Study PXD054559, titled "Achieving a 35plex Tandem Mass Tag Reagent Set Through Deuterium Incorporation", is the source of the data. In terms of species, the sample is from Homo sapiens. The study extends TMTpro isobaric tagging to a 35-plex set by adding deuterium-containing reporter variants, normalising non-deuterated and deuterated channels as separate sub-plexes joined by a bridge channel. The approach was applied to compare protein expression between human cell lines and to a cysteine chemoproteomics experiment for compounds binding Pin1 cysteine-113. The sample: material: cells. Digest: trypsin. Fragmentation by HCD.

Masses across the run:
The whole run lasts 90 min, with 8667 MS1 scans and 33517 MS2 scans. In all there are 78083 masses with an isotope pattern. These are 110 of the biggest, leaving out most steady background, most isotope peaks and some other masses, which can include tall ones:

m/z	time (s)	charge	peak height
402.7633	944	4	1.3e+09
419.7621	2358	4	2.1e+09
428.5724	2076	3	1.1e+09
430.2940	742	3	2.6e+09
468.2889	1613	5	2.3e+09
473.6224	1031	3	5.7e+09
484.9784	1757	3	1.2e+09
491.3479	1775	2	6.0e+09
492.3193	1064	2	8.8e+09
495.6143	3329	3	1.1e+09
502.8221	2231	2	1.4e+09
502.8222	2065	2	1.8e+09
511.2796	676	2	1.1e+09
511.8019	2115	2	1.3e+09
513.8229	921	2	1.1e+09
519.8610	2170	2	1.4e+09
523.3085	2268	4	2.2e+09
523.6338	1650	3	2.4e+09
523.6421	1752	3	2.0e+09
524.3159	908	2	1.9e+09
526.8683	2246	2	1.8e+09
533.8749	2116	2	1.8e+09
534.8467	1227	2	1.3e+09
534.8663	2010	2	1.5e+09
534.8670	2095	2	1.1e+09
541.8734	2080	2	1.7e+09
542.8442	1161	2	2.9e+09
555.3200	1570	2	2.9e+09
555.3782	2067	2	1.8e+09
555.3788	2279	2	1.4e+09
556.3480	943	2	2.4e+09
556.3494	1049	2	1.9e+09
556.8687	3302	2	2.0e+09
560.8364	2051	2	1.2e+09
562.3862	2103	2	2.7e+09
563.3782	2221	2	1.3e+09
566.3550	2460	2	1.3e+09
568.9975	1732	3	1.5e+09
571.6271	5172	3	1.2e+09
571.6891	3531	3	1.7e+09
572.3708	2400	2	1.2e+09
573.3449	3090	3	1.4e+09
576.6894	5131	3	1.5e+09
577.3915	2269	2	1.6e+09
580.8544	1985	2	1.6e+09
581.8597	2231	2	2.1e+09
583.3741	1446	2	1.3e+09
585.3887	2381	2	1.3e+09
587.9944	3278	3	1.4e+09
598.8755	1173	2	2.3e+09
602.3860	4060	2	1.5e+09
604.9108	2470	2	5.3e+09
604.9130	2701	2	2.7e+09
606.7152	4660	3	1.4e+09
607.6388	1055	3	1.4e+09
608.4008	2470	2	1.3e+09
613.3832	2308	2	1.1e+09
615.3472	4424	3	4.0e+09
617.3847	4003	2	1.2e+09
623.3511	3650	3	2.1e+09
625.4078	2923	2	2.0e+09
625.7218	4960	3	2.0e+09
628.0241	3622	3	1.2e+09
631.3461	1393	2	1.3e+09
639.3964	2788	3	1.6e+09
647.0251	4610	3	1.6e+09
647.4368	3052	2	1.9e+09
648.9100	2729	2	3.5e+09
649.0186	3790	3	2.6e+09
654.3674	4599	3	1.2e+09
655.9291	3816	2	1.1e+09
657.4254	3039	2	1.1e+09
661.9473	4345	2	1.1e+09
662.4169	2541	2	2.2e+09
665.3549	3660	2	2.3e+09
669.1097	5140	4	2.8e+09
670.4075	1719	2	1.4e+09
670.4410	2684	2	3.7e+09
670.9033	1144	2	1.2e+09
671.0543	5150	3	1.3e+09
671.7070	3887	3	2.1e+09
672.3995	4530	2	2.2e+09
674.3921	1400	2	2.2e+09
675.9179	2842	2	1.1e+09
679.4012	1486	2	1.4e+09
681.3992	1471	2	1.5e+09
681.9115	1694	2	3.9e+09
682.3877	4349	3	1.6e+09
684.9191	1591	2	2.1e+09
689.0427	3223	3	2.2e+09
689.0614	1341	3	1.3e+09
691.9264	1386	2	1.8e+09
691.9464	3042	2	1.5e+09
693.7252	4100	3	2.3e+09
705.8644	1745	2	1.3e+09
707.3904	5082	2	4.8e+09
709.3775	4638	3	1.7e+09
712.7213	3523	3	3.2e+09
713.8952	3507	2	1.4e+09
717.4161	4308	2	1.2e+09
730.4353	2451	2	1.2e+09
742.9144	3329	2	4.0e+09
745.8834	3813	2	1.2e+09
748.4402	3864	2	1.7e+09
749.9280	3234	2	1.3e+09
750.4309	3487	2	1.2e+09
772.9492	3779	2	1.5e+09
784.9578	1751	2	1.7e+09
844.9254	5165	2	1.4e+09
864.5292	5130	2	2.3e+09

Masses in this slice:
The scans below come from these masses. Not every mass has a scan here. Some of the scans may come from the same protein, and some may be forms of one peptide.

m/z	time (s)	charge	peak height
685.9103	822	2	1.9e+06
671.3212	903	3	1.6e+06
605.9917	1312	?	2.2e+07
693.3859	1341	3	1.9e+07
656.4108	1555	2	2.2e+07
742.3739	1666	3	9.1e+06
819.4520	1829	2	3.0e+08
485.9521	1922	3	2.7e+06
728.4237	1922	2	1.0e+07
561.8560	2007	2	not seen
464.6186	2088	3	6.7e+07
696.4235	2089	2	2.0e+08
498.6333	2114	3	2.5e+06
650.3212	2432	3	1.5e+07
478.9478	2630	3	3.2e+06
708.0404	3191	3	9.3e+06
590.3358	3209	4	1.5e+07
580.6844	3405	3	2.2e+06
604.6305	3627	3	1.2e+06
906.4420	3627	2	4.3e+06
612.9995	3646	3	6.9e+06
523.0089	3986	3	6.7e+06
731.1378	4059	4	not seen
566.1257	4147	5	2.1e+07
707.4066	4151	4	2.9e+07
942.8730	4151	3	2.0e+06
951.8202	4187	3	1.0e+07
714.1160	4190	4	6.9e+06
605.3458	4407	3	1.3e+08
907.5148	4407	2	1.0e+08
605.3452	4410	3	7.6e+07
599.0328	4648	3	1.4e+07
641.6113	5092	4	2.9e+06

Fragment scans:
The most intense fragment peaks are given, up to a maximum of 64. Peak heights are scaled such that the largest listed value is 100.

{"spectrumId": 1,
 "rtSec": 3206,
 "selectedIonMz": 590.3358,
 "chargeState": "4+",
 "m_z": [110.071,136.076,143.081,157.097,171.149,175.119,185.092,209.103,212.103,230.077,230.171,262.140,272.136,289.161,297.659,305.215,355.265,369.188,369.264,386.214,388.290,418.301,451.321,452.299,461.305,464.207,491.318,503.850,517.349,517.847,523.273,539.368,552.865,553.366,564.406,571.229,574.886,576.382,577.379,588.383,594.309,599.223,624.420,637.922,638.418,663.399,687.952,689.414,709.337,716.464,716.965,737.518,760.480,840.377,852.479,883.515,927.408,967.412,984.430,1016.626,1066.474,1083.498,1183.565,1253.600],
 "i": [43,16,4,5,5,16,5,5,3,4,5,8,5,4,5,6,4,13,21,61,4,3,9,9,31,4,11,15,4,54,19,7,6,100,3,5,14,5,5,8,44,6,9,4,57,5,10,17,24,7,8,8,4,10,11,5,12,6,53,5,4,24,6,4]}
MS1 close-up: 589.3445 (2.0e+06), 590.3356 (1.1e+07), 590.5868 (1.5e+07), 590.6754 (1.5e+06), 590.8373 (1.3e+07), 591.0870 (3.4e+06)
First choice: [TMTpro]-K[TMTpro]PSIAAVVGSMDAHPNR
ID confidence: 0.99
Annotated peaks: 110.071 immonium H | 143.081 int(AA) | 157.097 int(VG) | 175.119 y1 | 185.092 int(PS) | 209.103 int(AH) | 212.103 int(PN) | 262.140 y4^2+ | 272.136 y2-NH3 | 289.161 y2 | 297.659 y5^2+ | 305.215 intact tag | 369.188 y3-NH3 | 369.264 b1^2+ | 386.214 y3 | 452.299 b3-H2O^2+ | 461.305 b3^2+ | 464.207 y8^2+ | 517.847 b4^2+ | 523.273 y4 | 553.366 b5^2+ | 594.309 y5 | 638.418 b7^2+ | 687.952 b8^2+ | 709.337 y6 | 716.464 b9^2+ | 716.965 b9^2+ M+1 | 737.518 b1 | 840.377 y7 | 927.408 y8 | 967.412 y9-NH3 | 984.430 y9 | 1066.474 y10-NH3 | 1083.498 y10 | 1253.600 y12

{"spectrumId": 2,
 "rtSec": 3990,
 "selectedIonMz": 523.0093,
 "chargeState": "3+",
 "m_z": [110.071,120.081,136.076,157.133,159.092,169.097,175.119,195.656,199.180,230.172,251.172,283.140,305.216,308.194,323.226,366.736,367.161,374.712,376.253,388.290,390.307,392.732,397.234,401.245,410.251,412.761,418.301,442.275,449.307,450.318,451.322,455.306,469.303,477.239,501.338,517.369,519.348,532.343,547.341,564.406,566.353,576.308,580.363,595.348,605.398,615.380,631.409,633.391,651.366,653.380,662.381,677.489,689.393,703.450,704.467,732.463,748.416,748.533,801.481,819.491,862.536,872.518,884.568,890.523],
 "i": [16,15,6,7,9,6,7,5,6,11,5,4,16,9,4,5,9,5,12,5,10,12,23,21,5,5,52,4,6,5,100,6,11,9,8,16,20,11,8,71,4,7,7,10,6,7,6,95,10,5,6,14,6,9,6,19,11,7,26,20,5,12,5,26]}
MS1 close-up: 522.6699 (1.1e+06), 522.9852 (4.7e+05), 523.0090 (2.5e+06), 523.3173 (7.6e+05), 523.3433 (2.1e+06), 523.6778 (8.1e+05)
First choice: [TMTpro]-ITNVSAIIK[TMTpro]
ID confidence: 0.99
Annotated peaks: 305.216 intact tag | 390.307 a1 | 418.301 b1 | 451.322 y1 | 501.338 b2-H2O | 519.348 b2 | 564.406 y2 | 566.353 y8-H2O^2+ | 605.398 a3 | 615.380 b3-H2O | 633.391 b3 | 677.489 y3 | 704.467 a4 | 732.463 b4 | 748.533 y4 | 801.481 b5-H2O | 819.491 b5 | 862.536 a6 | 872.518 b6-H2O | 890.523 b6

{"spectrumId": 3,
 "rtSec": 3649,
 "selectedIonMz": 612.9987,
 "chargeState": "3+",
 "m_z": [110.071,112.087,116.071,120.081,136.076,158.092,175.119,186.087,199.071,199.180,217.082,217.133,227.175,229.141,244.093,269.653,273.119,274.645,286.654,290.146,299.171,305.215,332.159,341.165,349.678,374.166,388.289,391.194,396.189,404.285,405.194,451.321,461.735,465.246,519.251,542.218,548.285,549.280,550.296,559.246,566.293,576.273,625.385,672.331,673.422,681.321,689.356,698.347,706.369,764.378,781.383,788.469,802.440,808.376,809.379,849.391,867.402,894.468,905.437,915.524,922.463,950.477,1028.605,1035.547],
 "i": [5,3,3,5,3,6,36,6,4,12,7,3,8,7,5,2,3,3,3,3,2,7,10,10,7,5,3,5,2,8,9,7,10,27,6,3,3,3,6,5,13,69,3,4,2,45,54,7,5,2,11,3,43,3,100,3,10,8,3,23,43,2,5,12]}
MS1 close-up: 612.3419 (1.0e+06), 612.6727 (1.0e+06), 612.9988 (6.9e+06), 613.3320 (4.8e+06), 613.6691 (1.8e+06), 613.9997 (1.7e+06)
First choice: [TMTpro]-C[Carbamidomethyl]TDQLLLLGQTDR
ID confidence: 0.99
Annotated peaks: 112.087 immonium R-NH3 | 158.092 y1-NH3 | 175.119 y1 | 186.087 int(GQ) | 199.071 int(TD-H2O) | 199.180 int(LL-CO) | 217.082 int(TD) | 227.175 int(LL) | 244.093 int(DQ) | 273.119 y2-NH3 | 290.146 y2 | 299.171 int(LGQ) | 305.215 intact tag | 374.166 y3-NH3 | 391.194 y3 | 465.246 b1 | 519.251 y4 | 548.285 b2-H2O | 559.246 y5-NH3 | 566.293 b2 | 576.273 y5 | 672.331 y6-NH3 | 681.321 b3 | 689.356 y6 | 781.383 a4 | 802.440 y7 | 809.379 b4 | 894.468 a5 | 905.437 b5-NH3 | 915.524 y8 | 922.463 b5 | 1028.605 y9 | 1035.547 b6

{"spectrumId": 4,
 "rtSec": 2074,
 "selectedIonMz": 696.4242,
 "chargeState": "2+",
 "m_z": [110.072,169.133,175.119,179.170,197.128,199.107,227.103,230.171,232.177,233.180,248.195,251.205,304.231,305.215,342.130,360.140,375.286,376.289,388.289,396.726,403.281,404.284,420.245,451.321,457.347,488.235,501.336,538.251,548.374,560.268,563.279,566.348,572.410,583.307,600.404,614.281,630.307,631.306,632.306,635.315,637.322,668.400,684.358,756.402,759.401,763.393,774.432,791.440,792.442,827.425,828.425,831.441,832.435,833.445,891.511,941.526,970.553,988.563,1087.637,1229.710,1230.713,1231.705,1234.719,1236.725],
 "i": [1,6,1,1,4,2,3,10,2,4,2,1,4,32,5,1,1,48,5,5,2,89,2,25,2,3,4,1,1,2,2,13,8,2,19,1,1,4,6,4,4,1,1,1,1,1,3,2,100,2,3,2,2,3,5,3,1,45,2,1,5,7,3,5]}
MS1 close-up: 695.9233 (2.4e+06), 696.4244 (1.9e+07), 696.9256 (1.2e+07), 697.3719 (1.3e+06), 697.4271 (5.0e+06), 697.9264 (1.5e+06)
First choice: [TMTpro]-VPVPEDK[TMTpro]
ID confidence: 0.98
Annotated peaks: 169.133 int(PV-CO) | 197.128 int(PV) | 199.107 int(PE-CO) | 227.103 int(PE) | 305.215 intact tag | 342.130 int(PED) | 376.289 a1 | 396.726 y4^2+ | 404.284 b1 | 451.321 y1 | 501.336 b2 | 538.251 int(PVPED) | 566.348 y2 | 572.410 a3 | 600.404 b3 | 774.432 y4-H2O | 792.442 y4 | 891.511 y5 | 941.526 b6 | 970.553 y6-H2O | 988.563 y6

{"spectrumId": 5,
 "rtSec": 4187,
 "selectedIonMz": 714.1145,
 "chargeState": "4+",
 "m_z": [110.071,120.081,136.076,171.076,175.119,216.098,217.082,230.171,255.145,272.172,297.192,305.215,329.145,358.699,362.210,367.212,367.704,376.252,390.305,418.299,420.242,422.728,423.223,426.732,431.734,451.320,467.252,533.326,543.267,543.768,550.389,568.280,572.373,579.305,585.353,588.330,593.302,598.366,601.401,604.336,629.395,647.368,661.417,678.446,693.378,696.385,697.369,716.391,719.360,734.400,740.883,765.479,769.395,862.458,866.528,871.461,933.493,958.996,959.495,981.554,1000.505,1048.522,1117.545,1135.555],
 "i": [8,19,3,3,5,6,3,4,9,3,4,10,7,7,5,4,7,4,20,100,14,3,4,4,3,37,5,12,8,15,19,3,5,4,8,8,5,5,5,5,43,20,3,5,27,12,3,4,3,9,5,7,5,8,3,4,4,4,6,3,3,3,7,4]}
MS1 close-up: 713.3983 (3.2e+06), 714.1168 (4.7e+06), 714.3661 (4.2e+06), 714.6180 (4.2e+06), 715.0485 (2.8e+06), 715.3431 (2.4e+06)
First choice: [TMTpro]-DLNSQADSLMTSSAFDTSQVK[TMTpro]
ID confidence: 0.99
Annotated peaks: 120.081 immonium F | 305.215 intact tag | 420.242 b1 | 451.320 y1 | 533.326 b2 | 550.389 y2 | 647.368 b3 | 661.417 y3-NH3 | 678.446 y3 | 716.391 b4-H2O | 734.400 b4 | 765.479 y4 | 862.458 b5 | 866.528 y5 | 933.493 b6 | 981.554 y6 | 1048.522 b7 | 1117.545 b8-H2O | 1135.555 b8

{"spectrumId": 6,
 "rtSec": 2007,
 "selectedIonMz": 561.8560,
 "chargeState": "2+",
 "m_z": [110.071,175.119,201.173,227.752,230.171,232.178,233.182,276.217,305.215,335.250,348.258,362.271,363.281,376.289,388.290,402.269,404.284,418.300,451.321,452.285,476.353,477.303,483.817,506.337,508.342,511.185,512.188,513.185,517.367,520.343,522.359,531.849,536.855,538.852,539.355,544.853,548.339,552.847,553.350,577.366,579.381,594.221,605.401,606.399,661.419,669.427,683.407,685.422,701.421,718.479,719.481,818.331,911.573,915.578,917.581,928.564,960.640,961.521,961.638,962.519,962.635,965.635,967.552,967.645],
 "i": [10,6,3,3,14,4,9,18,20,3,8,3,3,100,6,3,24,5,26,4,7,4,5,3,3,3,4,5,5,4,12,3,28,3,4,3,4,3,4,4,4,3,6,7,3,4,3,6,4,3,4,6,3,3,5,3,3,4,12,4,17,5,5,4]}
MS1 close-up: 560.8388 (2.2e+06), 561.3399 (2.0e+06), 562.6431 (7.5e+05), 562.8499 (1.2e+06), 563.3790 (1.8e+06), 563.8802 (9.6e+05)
First choice: not identified

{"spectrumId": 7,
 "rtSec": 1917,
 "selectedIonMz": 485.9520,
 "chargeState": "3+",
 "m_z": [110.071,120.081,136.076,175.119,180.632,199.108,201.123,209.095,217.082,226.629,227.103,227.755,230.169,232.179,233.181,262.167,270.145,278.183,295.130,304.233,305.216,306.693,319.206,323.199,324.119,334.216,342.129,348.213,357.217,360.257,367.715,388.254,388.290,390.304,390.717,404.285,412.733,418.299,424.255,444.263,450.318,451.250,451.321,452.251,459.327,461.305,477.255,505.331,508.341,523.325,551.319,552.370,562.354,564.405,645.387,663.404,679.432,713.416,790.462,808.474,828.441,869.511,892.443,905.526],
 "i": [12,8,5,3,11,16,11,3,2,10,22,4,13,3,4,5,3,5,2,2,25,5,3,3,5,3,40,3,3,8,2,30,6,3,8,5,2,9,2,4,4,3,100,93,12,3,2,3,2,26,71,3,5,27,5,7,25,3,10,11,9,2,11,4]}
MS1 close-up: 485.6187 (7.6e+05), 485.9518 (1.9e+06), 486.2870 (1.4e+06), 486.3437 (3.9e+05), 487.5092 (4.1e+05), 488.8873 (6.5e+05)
First choice: [TMTpro]-M[Oxidation]VPEDIK[TMTpro]
ID confidence: 0.99
Annotated peaks: 199.108 int(PE-CO) | 227.103 int(PE) | 305.216 intact tag | 324.119 int(PED-H2O) | 342.129 int(PED) | 424.255 a1 | 444.263 y5-H2O^2+ | 451.321 y1 | 452.251 b1 | 523.325 a2 | 551.319 b2 | 564.405 y2 | 679.432 y3 | 713.416 b4-CH4SO | 790.462 y4-H2O | 808.474 y4 | 828.441 b5-CH4SO | 892.443 b5 | 905.526 y5

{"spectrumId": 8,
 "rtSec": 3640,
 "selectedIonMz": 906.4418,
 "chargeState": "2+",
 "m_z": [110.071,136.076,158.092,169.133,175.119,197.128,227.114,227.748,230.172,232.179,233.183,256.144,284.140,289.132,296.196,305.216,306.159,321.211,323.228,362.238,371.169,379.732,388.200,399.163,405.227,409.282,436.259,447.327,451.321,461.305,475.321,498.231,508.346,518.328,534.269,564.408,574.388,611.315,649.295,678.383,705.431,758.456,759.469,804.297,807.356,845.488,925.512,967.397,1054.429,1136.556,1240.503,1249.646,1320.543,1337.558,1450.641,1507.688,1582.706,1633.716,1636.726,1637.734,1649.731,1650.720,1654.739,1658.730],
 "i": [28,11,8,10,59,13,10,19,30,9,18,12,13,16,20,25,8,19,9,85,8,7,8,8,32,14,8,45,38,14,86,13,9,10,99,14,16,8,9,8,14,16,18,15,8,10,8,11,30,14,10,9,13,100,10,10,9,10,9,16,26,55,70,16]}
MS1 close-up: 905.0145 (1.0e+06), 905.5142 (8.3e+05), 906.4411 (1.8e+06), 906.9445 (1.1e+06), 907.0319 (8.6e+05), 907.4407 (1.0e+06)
First choice: [TMTpro]-GLPWSC[Carbamidomethyl]SADEVMR
ID confidence: 0.99
Annotated peaks: 158.092 y1-NH3 | 175.119 y1 | 256.144 int(PW-CO) | 284.140 int(PW) | 289.132 y2-NH3 | 305.216 intact tag | 306.159 y2 | 362.238 b1 | 371.169 int(PWS) | 388.200 y3-NH3 | 405.227 y3 | 447.327 a2 | 475.321 b2 | 534.269 y4 | 649.295 y5 | 758.456 b4 | 807.356 y7 | 845.488 b5 | 967.397 y8 | 1054.429 y9 | 1240.503 y10 | 1320.543 y11-NH3 | 1337.558 y11 | 1450.641 y12

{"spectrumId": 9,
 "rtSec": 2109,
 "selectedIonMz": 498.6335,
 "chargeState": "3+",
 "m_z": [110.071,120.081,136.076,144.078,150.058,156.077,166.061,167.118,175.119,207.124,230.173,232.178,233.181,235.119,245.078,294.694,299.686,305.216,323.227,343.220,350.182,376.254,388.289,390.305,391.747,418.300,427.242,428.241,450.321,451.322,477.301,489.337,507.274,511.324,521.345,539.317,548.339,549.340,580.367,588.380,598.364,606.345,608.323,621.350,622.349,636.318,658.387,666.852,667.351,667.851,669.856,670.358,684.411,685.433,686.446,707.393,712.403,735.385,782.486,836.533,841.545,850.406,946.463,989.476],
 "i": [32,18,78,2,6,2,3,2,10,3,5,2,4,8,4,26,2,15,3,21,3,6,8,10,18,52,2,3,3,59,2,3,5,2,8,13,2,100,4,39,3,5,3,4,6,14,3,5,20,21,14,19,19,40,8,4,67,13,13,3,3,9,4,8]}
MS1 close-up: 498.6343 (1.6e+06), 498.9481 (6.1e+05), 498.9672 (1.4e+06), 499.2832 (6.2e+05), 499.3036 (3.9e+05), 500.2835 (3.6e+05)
First choice: [TMTpro]-LMYPPHK[TMTpro]
ID confidence: 0.99
Annotated peaks: 110.071 immonium H | 136.076 immonium Y | 207.124 int(PH-CO) | 235.119 int(PH) | 294.694 y2^2+ | 305.216 intact tag | 343.220 y3^2+ | 390.305 a1 | 391.747 y4^2+ | 418.300 b1 | 451.322 y1 | 521.345 a2 | 549.340 b2 | 588.380 y2 | 684.411 a3 | 685.433 y3 | 712.403 b3 | 782.486 y4

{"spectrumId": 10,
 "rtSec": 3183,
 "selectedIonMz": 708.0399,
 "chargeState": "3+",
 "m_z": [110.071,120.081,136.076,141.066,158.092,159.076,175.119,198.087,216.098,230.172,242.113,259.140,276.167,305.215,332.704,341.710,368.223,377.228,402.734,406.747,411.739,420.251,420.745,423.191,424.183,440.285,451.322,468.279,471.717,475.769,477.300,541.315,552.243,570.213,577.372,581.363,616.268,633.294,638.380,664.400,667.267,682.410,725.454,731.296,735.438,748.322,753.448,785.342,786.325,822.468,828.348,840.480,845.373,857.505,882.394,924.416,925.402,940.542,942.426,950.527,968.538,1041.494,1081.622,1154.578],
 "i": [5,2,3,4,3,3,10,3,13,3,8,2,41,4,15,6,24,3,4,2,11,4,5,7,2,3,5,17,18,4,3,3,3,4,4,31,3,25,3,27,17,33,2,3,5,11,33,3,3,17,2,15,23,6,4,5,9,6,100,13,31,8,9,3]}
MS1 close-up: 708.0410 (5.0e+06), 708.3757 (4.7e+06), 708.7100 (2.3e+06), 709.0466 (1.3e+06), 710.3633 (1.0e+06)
First choice: [TMTpro]-YLTASQLVPPDNQDTR
ID confidence: 0.99
Annotated peaks: 136.076 immonium Y | 141.066 int(AS-H2O) | 158.092 y1-NH3 | 159.076 int(AS) | 175.119 y1 | 198.087 int(SQ-H2O) | 216.098 int(SQ) | 259.140 y2-NH3 | 276.167 y2 | 305.215 intact tag | 423.191 y7^2+ | 424.183 int(PPDN) | 440.285 a1 | 468.279 b1 | 471.717 y8^2+ | 552.243 int(PPDNQ) | 570.213 int(PDNQD) | 581.363 b2 | 616.268 y5-NH3 | 633.294 y5 | 664.400 b3-H2O | 667.267 int(PPDNQD) | 682.410 b3 | 725.454 a4 | 731.296 y6-NH3 | 735.438 b4-H2O | 748.322 y6 | 753.448 b4 | 822.468 b5-H2O | 828.348 y7-NH3 | 840.480 b5 | 845.373 y7 | 924.416 y8-H2O | 925.402 y8-NH3 | 940.542 a6 | 942.426 y8 | 950.527 b6-H2O | 968.538 b6 | 1041.494 y9 | 1081.622 b7 | 1154.578 y10

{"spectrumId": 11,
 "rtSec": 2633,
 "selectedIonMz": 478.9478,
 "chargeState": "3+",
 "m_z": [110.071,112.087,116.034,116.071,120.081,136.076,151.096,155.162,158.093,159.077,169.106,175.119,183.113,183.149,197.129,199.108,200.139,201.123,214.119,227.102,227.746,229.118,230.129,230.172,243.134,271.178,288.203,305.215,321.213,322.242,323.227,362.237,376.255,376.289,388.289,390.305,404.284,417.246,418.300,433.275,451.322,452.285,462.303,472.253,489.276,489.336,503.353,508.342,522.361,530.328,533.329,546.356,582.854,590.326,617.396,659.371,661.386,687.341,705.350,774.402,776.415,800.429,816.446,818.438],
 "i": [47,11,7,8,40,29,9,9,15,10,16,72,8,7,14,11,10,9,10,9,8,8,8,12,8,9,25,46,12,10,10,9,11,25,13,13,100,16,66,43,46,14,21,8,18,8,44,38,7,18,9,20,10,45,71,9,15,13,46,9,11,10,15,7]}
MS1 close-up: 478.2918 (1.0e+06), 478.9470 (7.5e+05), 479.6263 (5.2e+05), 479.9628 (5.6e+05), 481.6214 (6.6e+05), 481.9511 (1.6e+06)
First choice: [TMTpro]-VVNIDTNSLR
ID confidence: 0.99
Annotated peaks: 112.087 immonium R-NH3 | 158.093 y1-NH3 | 175.119 y1 | 271.178 y2-NH3 | 288.203 y2 | 305.215 intact tag | 376.289 a1 | 404.284 b1 | 472.253 y4-NH3 | 489.276 y4 | 503.353 b2 | 590.326 y5 | 617.396 b3 | 687.341 y6-H2O | 705.350 y6 | 800.429 y7-H2O | 818.438 y7

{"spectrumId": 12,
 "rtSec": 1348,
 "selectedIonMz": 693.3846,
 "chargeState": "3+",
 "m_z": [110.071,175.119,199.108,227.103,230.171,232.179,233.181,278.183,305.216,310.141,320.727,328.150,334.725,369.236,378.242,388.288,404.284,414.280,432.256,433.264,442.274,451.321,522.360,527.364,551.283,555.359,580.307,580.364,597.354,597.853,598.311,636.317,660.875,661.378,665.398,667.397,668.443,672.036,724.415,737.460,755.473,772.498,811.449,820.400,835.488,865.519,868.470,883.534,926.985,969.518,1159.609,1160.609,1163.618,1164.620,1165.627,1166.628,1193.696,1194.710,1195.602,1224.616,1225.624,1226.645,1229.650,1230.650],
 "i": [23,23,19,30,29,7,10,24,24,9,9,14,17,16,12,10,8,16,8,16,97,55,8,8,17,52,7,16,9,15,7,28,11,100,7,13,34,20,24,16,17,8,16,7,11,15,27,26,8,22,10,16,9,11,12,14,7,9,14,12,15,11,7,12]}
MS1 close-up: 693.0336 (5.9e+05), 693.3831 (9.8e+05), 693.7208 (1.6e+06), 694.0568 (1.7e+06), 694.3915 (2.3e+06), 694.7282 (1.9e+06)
First choice: [TMTpro]-HILSQPETGSGSEK[TMTpro]
ID confidence: 0.99
Annotated peaks: 110.071 immonium H | 199.108 int(PE-CO) | 227.103 int(PE) | 278.183 b2^2+ | 305.216 intact tag | 310.141 int(PET-H2O) | 328.150 int(PET) | 334.725 b3^2+ | 369.236 b4-H2O^2+ | 378.242 b4^2+ | 414.280 a1 | 433.264 b5-H2O^2+ | 442.274 b1 | 451.321 y1 | 527.364 a2 | 555.359 b2 | 580.364 y2 | 598.311 y9^2+ | 667.397 y3 | 668.443 b3 | 724.415 y4 | 737.460 b4-H2O | 755.473 b4 | 811.449 y5 | 865.519 b5-H2O | 868.470 y6 | 883.534 b5 | 969.518 y7

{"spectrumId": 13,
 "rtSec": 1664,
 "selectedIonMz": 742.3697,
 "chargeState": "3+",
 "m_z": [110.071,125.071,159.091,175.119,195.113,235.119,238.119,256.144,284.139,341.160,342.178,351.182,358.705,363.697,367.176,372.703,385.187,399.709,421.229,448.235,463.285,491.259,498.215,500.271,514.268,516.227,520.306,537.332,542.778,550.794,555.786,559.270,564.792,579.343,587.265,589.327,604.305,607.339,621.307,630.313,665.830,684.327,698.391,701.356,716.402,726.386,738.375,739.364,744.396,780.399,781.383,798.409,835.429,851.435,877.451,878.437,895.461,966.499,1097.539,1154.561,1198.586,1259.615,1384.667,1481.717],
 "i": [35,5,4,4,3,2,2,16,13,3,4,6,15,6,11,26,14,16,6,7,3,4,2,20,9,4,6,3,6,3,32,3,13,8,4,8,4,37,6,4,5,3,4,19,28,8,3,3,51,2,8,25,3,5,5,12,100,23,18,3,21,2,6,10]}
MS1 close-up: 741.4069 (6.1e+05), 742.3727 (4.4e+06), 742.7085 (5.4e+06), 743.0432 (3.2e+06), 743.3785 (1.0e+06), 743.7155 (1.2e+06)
First choice: [TMTpro]-GTGSHPWTMAPPPGSTPSR
ID confidence: 0.90
Annotated peaks: 110.071 immonium H | 159.091 immonium W | 175.119 y1 | 195.113 int(PP) | 235.119 int(HP) | 256.144 int(PW-CO) | 284.139 int(PW) | 342.178 y3-NH3 | 351.182 y7^2+ | 363.697 b5-H2O^2+ | 367.176 int(PWT-H2O) | 372.703 b5^2+ | 385.187 int(PWT) | 399.709 y8^2+ | 421.229 b6^2+ | 448.235 y9^2+ | 463.285 b2 | 514.268 b7^2+ | 516.227 int(PWTM) | 520.306 b3 | 555.786 b8-H2O^2+ | 564.792 b8^2+ | 579.343 a4 | 587.265 int(PWTMA) | 589.327 b4-H2O | 604.305 y6 | 607.339 b4 | 621.307 b9-H2O^2+ | 630.313 b9^2+ | 665.830 b10^2+ | 684.327 y7-NH3 | 701.356 y7 | 716.402 a5 | 726.386 b5-H2O | 744.396 b5 | 780.399 y8-H2O | 781.383 y8-NH3 | 798.409 y8 | 877.451 y9-H2O | 878.437 y9-NH3 | 895.461 y9 | 966.499 y10 | 1097.539 y11 | 1198.586 y12 | 1259.615 b9 | 1384.667 y13 | 1481.717 y14

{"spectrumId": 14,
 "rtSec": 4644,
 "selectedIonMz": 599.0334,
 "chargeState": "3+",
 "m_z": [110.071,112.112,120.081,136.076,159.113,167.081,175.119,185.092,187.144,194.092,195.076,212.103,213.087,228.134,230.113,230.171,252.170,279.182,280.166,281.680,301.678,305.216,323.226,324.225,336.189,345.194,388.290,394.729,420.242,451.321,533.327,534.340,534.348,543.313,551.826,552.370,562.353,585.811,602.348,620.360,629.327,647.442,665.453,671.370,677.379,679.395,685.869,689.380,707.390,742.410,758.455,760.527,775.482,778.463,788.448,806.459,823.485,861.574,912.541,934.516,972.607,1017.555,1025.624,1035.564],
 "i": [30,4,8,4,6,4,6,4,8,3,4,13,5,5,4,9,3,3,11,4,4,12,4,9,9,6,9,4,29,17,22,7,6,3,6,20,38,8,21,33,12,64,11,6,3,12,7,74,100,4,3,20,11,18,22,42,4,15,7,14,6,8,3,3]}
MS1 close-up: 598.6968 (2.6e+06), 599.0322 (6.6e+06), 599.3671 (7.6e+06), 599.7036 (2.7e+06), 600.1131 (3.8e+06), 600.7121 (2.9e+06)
First choice: unknown

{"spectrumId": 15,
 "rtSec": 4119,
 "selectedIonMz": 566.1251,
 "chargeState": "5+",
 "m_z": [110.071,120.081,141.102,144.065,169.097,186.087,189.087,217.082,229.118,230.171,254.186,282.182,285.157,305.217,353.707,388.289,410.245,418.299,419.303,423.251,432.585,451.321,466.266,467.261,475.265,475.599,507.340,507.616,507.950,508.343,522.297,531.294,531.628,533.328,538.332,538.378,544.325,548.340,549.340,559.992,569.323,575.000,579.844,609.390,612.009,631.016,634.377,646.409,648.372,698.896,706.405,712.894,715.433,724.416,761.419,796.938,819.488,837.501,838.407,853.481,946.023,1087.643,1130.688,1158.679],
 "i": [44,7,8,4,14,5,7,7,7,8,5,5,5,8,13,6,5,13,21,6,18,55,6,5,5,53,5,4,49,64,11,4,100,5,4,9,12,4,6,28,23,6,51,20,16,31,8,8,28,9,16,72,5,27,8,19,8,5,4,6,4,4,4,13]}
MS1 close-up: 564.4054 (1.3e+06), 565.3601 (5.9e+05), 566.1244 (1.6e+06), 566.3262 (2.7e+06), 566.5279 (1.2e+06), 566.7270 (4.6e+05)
First choice: [TMTpro]-RLEAELAAHEPAIQGVLDTGK[TMTpro]
ID confidence: 0.98
Annotated peaks: 110.071 immonium H | 141.102 int(PA-CO) | 169.097 int(PA) | 186.087 int(QG) | 189.087 int(DT-CO) | 217.082 int(DT) | 229.118 int(LD) | 282.182 int(PAI) | 285.157 int(QGV) | 305.217 intact tag | 353.707 y4-H2O^2+ | 410.245 y5-H2O^2+ | 432.585 b9^3+ | 451.321 y1 | 467.261 int(PAIQG) | 475.599 b10^3+ | 507.950 b11^3+ | 508.343 y2 | 531.628 b12^3+ | 544.325 b7^2+ | 569.323 b13^3+ | 579.844 b8^2+ | 609.390 y3 | 612.009 b14^3+ | 631.016 b15^3+ | 648.372 b9^2+ | 706.405 y4-H2O | 712.894 b10^2+ | 724.416 y4 | 761.419 b11^2+ | 796.938 b12^2+ | 819.488 y5-H2O | 837.501 y5 | 853.481 b13^2+ | 946.023 b15^2+ | 1087.643 b7 | 1130.688 a8 | 1158.679 b8

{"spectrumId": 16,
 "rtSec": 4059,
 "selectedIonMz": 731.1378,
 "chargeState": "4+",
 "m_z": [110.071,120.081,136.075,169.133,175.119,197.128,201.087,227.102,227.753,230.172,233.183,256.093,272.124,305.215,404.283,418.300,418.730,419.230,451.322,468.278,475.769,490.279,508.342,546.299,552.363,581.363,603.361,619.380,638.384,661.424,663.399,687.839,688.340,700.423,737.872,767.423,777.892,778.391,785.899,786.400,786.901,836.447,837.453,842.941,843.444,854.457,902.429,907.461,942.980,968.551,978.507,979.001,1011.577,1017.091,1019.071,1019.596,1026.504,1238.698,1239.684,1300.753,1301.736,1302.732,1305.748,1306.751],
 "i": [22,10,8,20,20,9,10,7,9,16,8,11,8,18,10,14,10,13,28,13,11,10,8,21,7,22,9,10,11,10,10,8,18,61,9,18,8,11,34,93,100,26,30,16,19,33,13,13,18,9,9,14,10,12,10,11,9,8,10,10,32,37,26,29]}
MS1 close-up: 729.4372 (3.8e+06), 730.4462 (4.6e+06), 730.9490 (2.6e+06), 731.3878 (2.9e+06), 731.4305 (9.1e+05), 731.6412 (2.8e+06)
First choice: [TMTpro]-YIGESLAAELPVSTQRPGSDTVGGGR
ID confidence: 0.90
Annotated peaks: 136.075 immonium Y | 175.119 y1 | 305.215 intact tag | 468.278 b1 | 546.299 y6 | 581.363 b2 | 638.384 b3 | 687.839 y14^2+ | 767.423 b4 | 785.899 y16^2+ | 836.447 b5-H2O | 854.457 b5 | 902.429 y10

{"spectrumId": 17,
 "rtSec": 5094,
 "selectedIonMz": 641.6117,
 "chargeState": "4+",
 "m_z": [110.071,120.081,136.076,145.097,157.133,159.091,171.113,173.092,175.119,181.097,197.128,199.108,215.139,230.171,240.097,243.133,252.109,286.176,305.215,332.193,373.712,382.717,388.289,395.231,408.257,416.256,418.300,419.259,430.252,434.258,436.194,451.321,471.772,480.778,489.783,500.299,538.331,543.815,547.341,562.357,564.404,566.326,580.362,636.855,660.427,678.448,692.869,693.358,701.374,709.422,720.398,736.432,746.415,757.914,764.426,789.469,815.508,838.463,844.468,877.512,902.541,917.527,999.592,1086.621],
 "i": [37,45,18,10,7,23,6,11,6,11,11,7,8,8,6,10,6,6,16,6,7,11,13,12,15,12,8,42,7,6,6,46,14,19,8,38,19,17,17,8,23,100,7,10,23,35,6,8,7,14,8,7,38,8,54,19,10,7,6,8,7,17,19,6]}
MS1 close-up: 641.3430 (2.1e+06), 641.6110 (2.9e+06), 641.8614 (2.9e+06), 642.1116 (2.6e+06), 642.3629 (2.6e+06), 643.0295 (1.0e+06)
First choice: [TMTpro]-NFPTITALEWSPSHNLK[TMTpro]
ID confidence: 0.99
Annotated peaks: 110.071 immonium H | 120.081 immonium F | 145.097 int(TA-CO) | 159.091 immonium W | 171.113 int(PT-CO) | 173.092 int(TA) | 181.097 int(PT-H2O) | 197.128 int(TI-H2O) | 199.108 int(PT) | 215.139 int(TI) | 243.133 int(LE) | 252.109 int(HN) | 286.176 int(ITA) | 305.215 intact tag | 408.257 y4^2+ | 419.259 b1 | 436.194 int(PSHN) | 451.321 y1 | 500.299 y6^2+ | 538.331 a2 | 543.815 y7^2+ | 564.404 y2 | 566.326 b2 | 636.855 y8^2+ | 678.448 y3 | 692.869 y9-NH3^2+ | 701.374 y9^2+ | 736.432 a4 | 746.415 b4-H2O | 757.914 y10^2+ | 764.426 b4 | 815.508 y4 | 877.512 b5 | 902.541 y5 | 999.592 y6 | 1086.621 y7

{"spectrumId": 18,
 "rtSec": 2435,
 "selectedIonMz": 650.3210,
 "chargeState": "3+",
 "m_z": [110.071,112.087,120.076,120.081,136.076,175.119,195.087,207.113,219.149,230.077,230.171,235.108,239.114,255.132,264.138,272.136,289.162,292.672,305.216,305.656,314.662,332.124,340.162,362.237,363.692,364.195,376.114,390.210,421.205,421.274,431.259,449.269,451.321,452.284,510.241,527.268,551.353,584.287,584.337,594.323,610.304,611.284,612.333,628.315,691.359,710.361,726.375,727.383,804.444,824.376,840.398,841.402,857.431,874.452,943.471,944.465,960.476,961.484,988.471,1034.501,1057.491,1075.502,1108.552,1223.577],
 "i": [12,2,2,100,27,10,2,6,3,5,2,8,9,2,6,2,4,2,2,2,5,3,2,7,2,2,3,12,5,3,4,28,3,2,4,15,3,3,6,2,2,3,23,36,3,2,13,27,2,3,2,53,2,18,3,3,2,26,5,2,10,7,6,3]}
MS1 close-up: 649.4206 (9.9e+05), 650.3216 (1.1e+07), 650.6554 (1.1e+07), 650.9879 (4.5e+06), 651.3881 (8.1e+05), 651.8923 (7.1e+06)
First choice: [TMTpro]-GSYNDFSFVTHTNR
ID confidence: 0.99
Annotated peaks: 110.071 immonium H | 112.087 immonium R-NH3 | 120.081 immonium F | 136.076 immonium Y | 175.119 y1 | 207.113 int(FS-CO) | 230.077 int(ND) | 235.108 int(FS) | 239.114 int(TH) | 255.132 y4-H2O^2+ | 264.138 y4^2+ | 272.136 y2-NH3 | 289.162 y2 | 305.216 intact tag | 305.656 y5-H2O^2+ | 314.662 y5^2+ | 340.162 int(THT) | 362.237 b1 | 364.195 y6^2+ | 390.210 y3 | 421.274 a2 | 431.259 b2-H2O | 449.269 b2 | 510.241 y4-NH3 | 527.268 y4 | 584.337 a3 | 594.323 b3-H2O | 610.304 y5-H2O | 611.284 y5-NH3 | 612.333 b3 | 628.315 y5 | 710.361 y6-NH3 | 726.375 b4 | 727.383 y6 | 824.376 b5-NH3 | 841.402 b5 | 857.431 y7-NH3 | 874.452 y7 | 943.471 y8-H2O | 944.465 y8-NH3 | 960.476 a6 | 961.484 y8 | 988.471 b6 | 1057.491 b7-H2O | 1075.502 b7 | 1108.552 y9 | 1223.577 y10

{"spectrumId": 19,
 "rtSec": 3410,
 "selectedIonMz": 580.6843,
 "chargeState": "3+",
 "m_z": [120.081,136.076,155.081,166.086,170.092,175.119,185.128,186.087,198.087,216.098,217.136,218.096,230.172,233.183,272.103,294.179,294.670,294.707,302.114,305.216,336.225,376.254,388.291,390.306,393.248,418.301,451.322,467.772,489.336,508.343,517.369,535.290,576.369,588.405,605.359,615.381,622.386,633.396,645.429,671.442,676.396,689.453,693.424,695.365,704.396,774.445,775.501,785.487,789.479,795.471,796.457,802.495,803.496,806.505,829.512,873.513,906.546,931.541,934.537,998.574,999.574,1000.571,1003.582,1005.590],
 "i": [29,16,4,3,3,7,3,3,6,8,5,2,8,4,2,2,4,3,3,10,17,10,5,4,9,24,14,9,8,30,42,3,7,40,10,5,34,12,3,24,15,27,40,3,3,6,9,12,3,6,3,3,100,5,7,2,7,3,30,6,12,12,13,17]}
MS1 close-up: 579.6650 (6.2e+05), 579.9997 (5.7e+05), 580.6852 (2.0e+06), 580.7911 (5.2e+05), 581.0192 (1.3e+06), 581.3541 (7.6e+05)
First choice: [TMTpro]-LVATNMIANGK[TMTpro]
ID confidence: 0.99
Annotated peaks: 185.128 int(IA) | 186.087 int(AN) | 198.087 int(TN-H2O) | 216.098 int(TN) | 305.216 intact tag | 390.306 a1 | 418.301 b1 | 451.322 y1 | 508.343 y2 | 517.369 b2 | 588.405 b3 | 605.359 y3-NH3 | 622.386 y3 | 671.442 b4-H2O | 676.396 y4-NH3 | 689.453 b4 | 693.424 y4 | 775.501 a5 | 785.487 b5-H2O | 789.479 y5-NH3 | 803.496 b5 | 806.505 y5 | 906.546 a6 | 934.537 b6

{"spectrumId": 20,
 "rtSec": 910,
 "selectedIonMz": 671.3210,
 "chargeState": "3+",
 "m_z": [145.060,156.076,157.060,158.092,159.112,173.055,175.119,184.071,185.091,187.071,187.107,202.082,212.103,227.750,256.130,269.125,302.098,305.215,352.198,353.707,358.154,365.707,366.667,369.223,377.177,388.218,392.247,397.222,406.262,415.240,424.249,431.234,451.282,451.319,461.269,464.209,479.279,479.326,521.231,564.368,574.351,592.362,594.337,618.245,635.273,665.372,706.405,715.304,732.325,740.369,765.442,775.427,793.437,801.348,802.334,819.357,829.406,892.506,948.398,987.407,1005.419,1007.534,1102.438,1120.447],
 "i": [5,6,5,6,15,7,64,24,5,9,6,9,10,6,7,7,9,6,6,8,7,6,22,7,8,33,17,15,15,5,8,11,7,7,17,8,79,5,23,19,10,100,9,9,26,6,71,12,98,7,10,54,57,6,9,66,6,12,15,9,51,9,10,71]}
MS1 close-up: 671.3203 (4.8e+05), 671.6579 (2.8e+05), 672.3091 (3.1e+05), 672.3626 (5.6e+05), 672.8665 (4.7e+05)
First choice: [TMTpro]-SSINSVDGESPNGSSDR
ID confidence: 0.99
Annotated peaks: 145.060 int(GS) | 158.092 y1-NH3 | 159.112 int(SV-CO) | 173.055 int(DG) | 175.119 y1 | 184.071 int(NS-H2O) | 185.091 int(SP) | 187.071 int(GE) | 187.107 int(SV) | 202.082 int(NS) | 212.103 int(PN) | 269.125 int(PNG) | 302.098 int(DGE) | 305.215 intact tag | 358.154 y7-NH3^2+ | 366.667 y7^2+ | 377.177 y3 | 392.247 b1 | 451.282 a2 | 461.269 b2-H2O | 464.209 y4 | 479.279 b2 | 521.231 y5 | 564.368 a3 | 574.351 b3-H2O | 592.362 b3 | 618.245 y6-NH3 | 635.273 y6 | 706.405 b4 | 715.304 y7-NH3 | 732.325 y7 | 765.442 a5 | 775.427 b5-H2O | 793.437 b5 | 801.348 y8-H2O | 802.334 y8-NH3 | 819.357 y8 | 892.506 b6 | 948.398 y9 | 987.407 y10-H2O | 1005.419 y10 | 1007.534 b7 | 1102.438 y11-H2O | 1120.447 y11

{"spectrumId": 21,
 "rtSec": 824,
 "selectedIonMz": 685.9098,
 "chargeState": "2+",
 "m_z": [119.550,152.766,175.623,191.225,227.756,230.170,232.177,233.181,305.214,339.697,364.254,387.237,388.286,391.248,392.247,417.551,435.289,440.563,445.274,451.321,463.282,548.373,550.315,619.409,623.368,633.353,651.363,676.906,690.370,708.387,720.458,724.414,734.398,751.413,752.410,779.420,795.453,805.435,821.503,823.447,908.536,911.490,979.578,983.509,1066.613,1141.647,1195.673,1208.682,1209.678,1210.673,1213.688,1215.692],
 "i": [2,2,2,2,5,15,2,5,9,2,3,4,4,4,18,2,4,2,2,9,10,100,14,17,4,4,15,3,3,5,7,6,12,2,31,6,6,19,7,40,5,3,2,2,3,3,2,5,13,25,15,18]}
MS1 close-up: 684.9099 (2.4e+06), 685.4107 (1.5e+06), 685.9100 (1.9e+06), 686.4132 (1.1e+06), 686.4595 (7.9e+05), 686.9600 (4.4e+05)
First choice: [TMTpro]-SASTTAPK[TMTpro]
ID confidence: 0.99
Annotated peaks: 305.214 intact tag | 364.254 a1 | 392.247 b1 | 435.289 a2 | 445.274 b2-H2O | 451.321 y1 | 463.282 b2 | 548.373 y2 | 550.315 b3 | 619.409 y3 | 623.368 a4 | 633.353 b4-H2O | 651.363 b4 | 676.906 p-H2O^2+ | 720.458 y4 | 724.414 a5 | 734.398 b5-H2O | 752.410 b5 | 795.453 a6 | 805.435 b6-H2O | 821.503 y5 | 823.447 b6 | 908.536 y6 | 979.578 y7

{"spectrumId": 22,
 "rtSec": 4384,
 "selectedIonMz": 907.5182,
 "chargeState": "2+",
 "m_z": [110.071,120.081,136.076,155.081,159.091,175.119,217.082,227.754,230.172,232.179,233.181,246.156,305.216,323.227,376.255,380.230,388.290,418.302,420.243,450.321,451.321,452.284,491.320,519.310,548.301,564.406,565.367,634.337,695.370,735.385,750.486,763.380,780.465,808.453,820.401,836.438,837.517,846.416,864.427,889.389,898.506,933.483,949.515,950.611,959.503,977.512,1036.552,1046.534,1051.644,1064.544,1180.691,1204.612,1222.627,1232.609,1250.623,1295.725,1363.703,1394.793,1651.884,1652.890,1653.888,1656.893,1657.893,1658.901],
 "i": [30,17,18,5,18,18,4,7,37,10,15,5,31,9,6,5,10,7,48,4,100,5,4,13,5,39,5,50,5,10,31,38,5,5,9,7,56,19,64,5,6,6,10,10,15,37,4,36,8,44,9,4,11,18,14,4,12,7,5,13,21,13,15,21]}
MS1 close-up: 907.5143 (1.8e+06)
First choice: [TMTpro]-DVDETISWIK[TMTpro]
ID confidence: 0.99
Annotated peaks: 159.091 immonium W | 305.216 intact tag | 420.243 b1 | 451.321 y1 | 491.320 a2 | 519.310 b2 | 564.406 y2 | 634.337 b3 | 735.385 a4 | 750.486 y3 | 763.380 b4 | 836.438 a5 | 837.517 y4 | 846.416 b5-H2O | 864.427 b5 | 898.506 p-H2O^2+ | 949.515 a6 | 959.503 b6-H2O | 977.512 b6 | 1036.552 a7 | 1046.534 b7-H2O | 1051.644 y6 | 1064.544 b7 | 1180.691 y7 | 1222.627 a8 | 1232.609 b8-H2O | 1250.623 b8 | 1295.725 y8 | 1363.703 b9 | 1394.793 y9

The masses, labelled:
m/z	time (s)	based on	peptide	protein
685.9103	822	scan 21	[TMTpro]-SASTTAPK[TMTpro]	WDR11
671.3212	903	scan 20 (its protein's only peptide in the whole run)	[TMTpro]-SSINSVDGESPNGSSDR	TBC1D23 (rests on one peptide)
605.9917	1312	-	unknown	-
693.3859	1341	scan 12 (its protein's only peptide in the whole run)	[TMTpro]-HILSQPETGSGSEK[TMTpro]	RWDD3 (rests on one peptide)
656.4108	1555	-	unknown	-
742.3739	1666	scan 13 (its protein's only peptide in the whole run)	[TMTpro]-GTGSHPWTMAPPPGSTPSR	MSI1 (rests on one peptide)
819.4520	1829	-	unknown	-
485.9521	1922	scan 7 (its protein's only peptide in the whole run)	[TMTpro]-M[Oxidation]VPEDIK[TMTpro]	MOV10 (rests on one peptide)
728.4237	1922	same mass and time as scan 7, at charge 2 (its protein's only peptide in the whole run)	[TMTpro]-M[Oxidation]VPEDIK[TMTpro]	MOV10 (rests on one peptide)
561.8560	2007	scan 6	unknown	-
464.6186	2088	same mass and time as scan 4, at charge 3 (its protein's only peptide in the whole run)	[TMTpro]-VPVPEDK[TMTpro]	ATP5PD (rests on one peptide)
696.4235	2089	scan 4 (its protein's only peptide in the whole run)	[TMTpro]-VPVPEDK[TMTpro]	ATP5PD (rests on one peptide)
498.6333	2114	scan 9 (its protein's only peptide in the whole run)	[TMTpro]-LMYPPHK[TMTpro]	SKI (rests on one peptide)
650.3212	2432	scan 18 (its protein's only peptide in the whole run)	[TMTpro]-GSYNDFSFVTHTNR	PISD (rests on one peptide)
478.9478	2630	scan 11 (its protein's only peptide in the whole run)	[TMTpro]-VVNIDTNSLR	NCOA3 (rests on one peptide)
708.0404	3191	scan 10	[TMTpro]-YLTASQLVPPDNQDTR	PI4KA
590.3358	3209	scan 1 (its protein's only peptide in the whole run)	[TMTpro]-K[TMTpro]PSIAAVVGSMDAHPNR	AGO2 (rests on one peptide)
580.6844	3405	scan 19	[TMTpro]-LVATNMIANGK[TMTpro]	WDR11
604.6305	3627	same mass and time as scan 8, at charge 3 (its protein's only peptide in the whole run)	[TMTpro]-GLPWSC[Carbamidomethyl]SADEVMR	HNRNPH2 (rests on one peptide)
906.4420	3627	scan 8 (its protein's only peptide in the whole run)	[TMTpro]-GLPWSC[Carbamidomethyl]SADEVMR	HNRNPH2 (rests on one peptide)
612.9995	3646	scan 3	[TMTpro]-C[Carbamidomethyl]TDQLLLLGQTDR	WDR11
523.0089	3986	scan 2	[TMTpro]-ITNVSAIIK[TMTpro]	PI4KA
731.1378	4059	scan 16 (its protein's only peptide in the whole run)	[TMTpro]-YIGESLAAELPVSTQRPGSDTVGGGR	MCM3AP (rests on one peptide)
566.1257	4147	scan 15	[TMTpro]-RLEAELAAHEPAIQGVLDTGK[TMTpro]	SPTAN1
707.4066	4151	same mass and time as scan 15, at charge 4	[TMTpro]-RLEAELAAHEPAIQGVLDTGK[TMTpro]	SPTAN1
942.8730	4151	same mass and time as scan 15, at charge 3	[TMTpro]-RLEAELAAHEPAIQGVLDTGK[TMTpro]	SPTAN1
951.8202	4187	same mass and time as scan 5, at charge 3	[TMTpro]-DLNSQADSLMTSSAFDTSQVK[TMTpro]	SPTAN1
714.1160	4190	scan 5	[TMTpro]-DLNSQADSLMTSSAFDTSQVK[TMTpro]	SPTAN1
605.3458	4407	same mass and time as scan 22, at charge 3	[TMTpro]-DVDETISWIK[TMTpro]	SPTAN1
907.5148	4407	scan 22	[TMTpro]-DVDETISWIK[TMTpro]	SPTAN1
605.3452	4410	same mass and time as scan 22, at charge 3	[TMTpro]-DVDETISWIK[TMTpro]	SPTAN1
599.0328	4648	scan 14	unknown	-
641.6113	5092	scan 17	[TMTpro]-NFPTITALEWSPSHNLK[TMTpro]	WDR11

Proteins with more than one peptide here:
- Scans 2 and 10: 2 peptides of Phosphatidylinositol 4-kinase alpha (PI4KA, P42356). These scans cover residues 1420-1435 and 1741-1749 of its 2102 residues.
- Scans 3, 17, 19 and 21: 4 peptides of WD repeat-containing protein 11 (WDR11, Q9BZH6). These scans cover residues 609-625, 944-951, 1000-1012 and 1052-1062 of its 1224 residues.
- Scans 5, 15 and 22: 3 peptides of Spectrin alpha chain, non-erythrocytic 1 (SPTAN1, Q13813). These scans cover residues 263-272, 1716-1736 and 1808-1828 of its 2472 residues.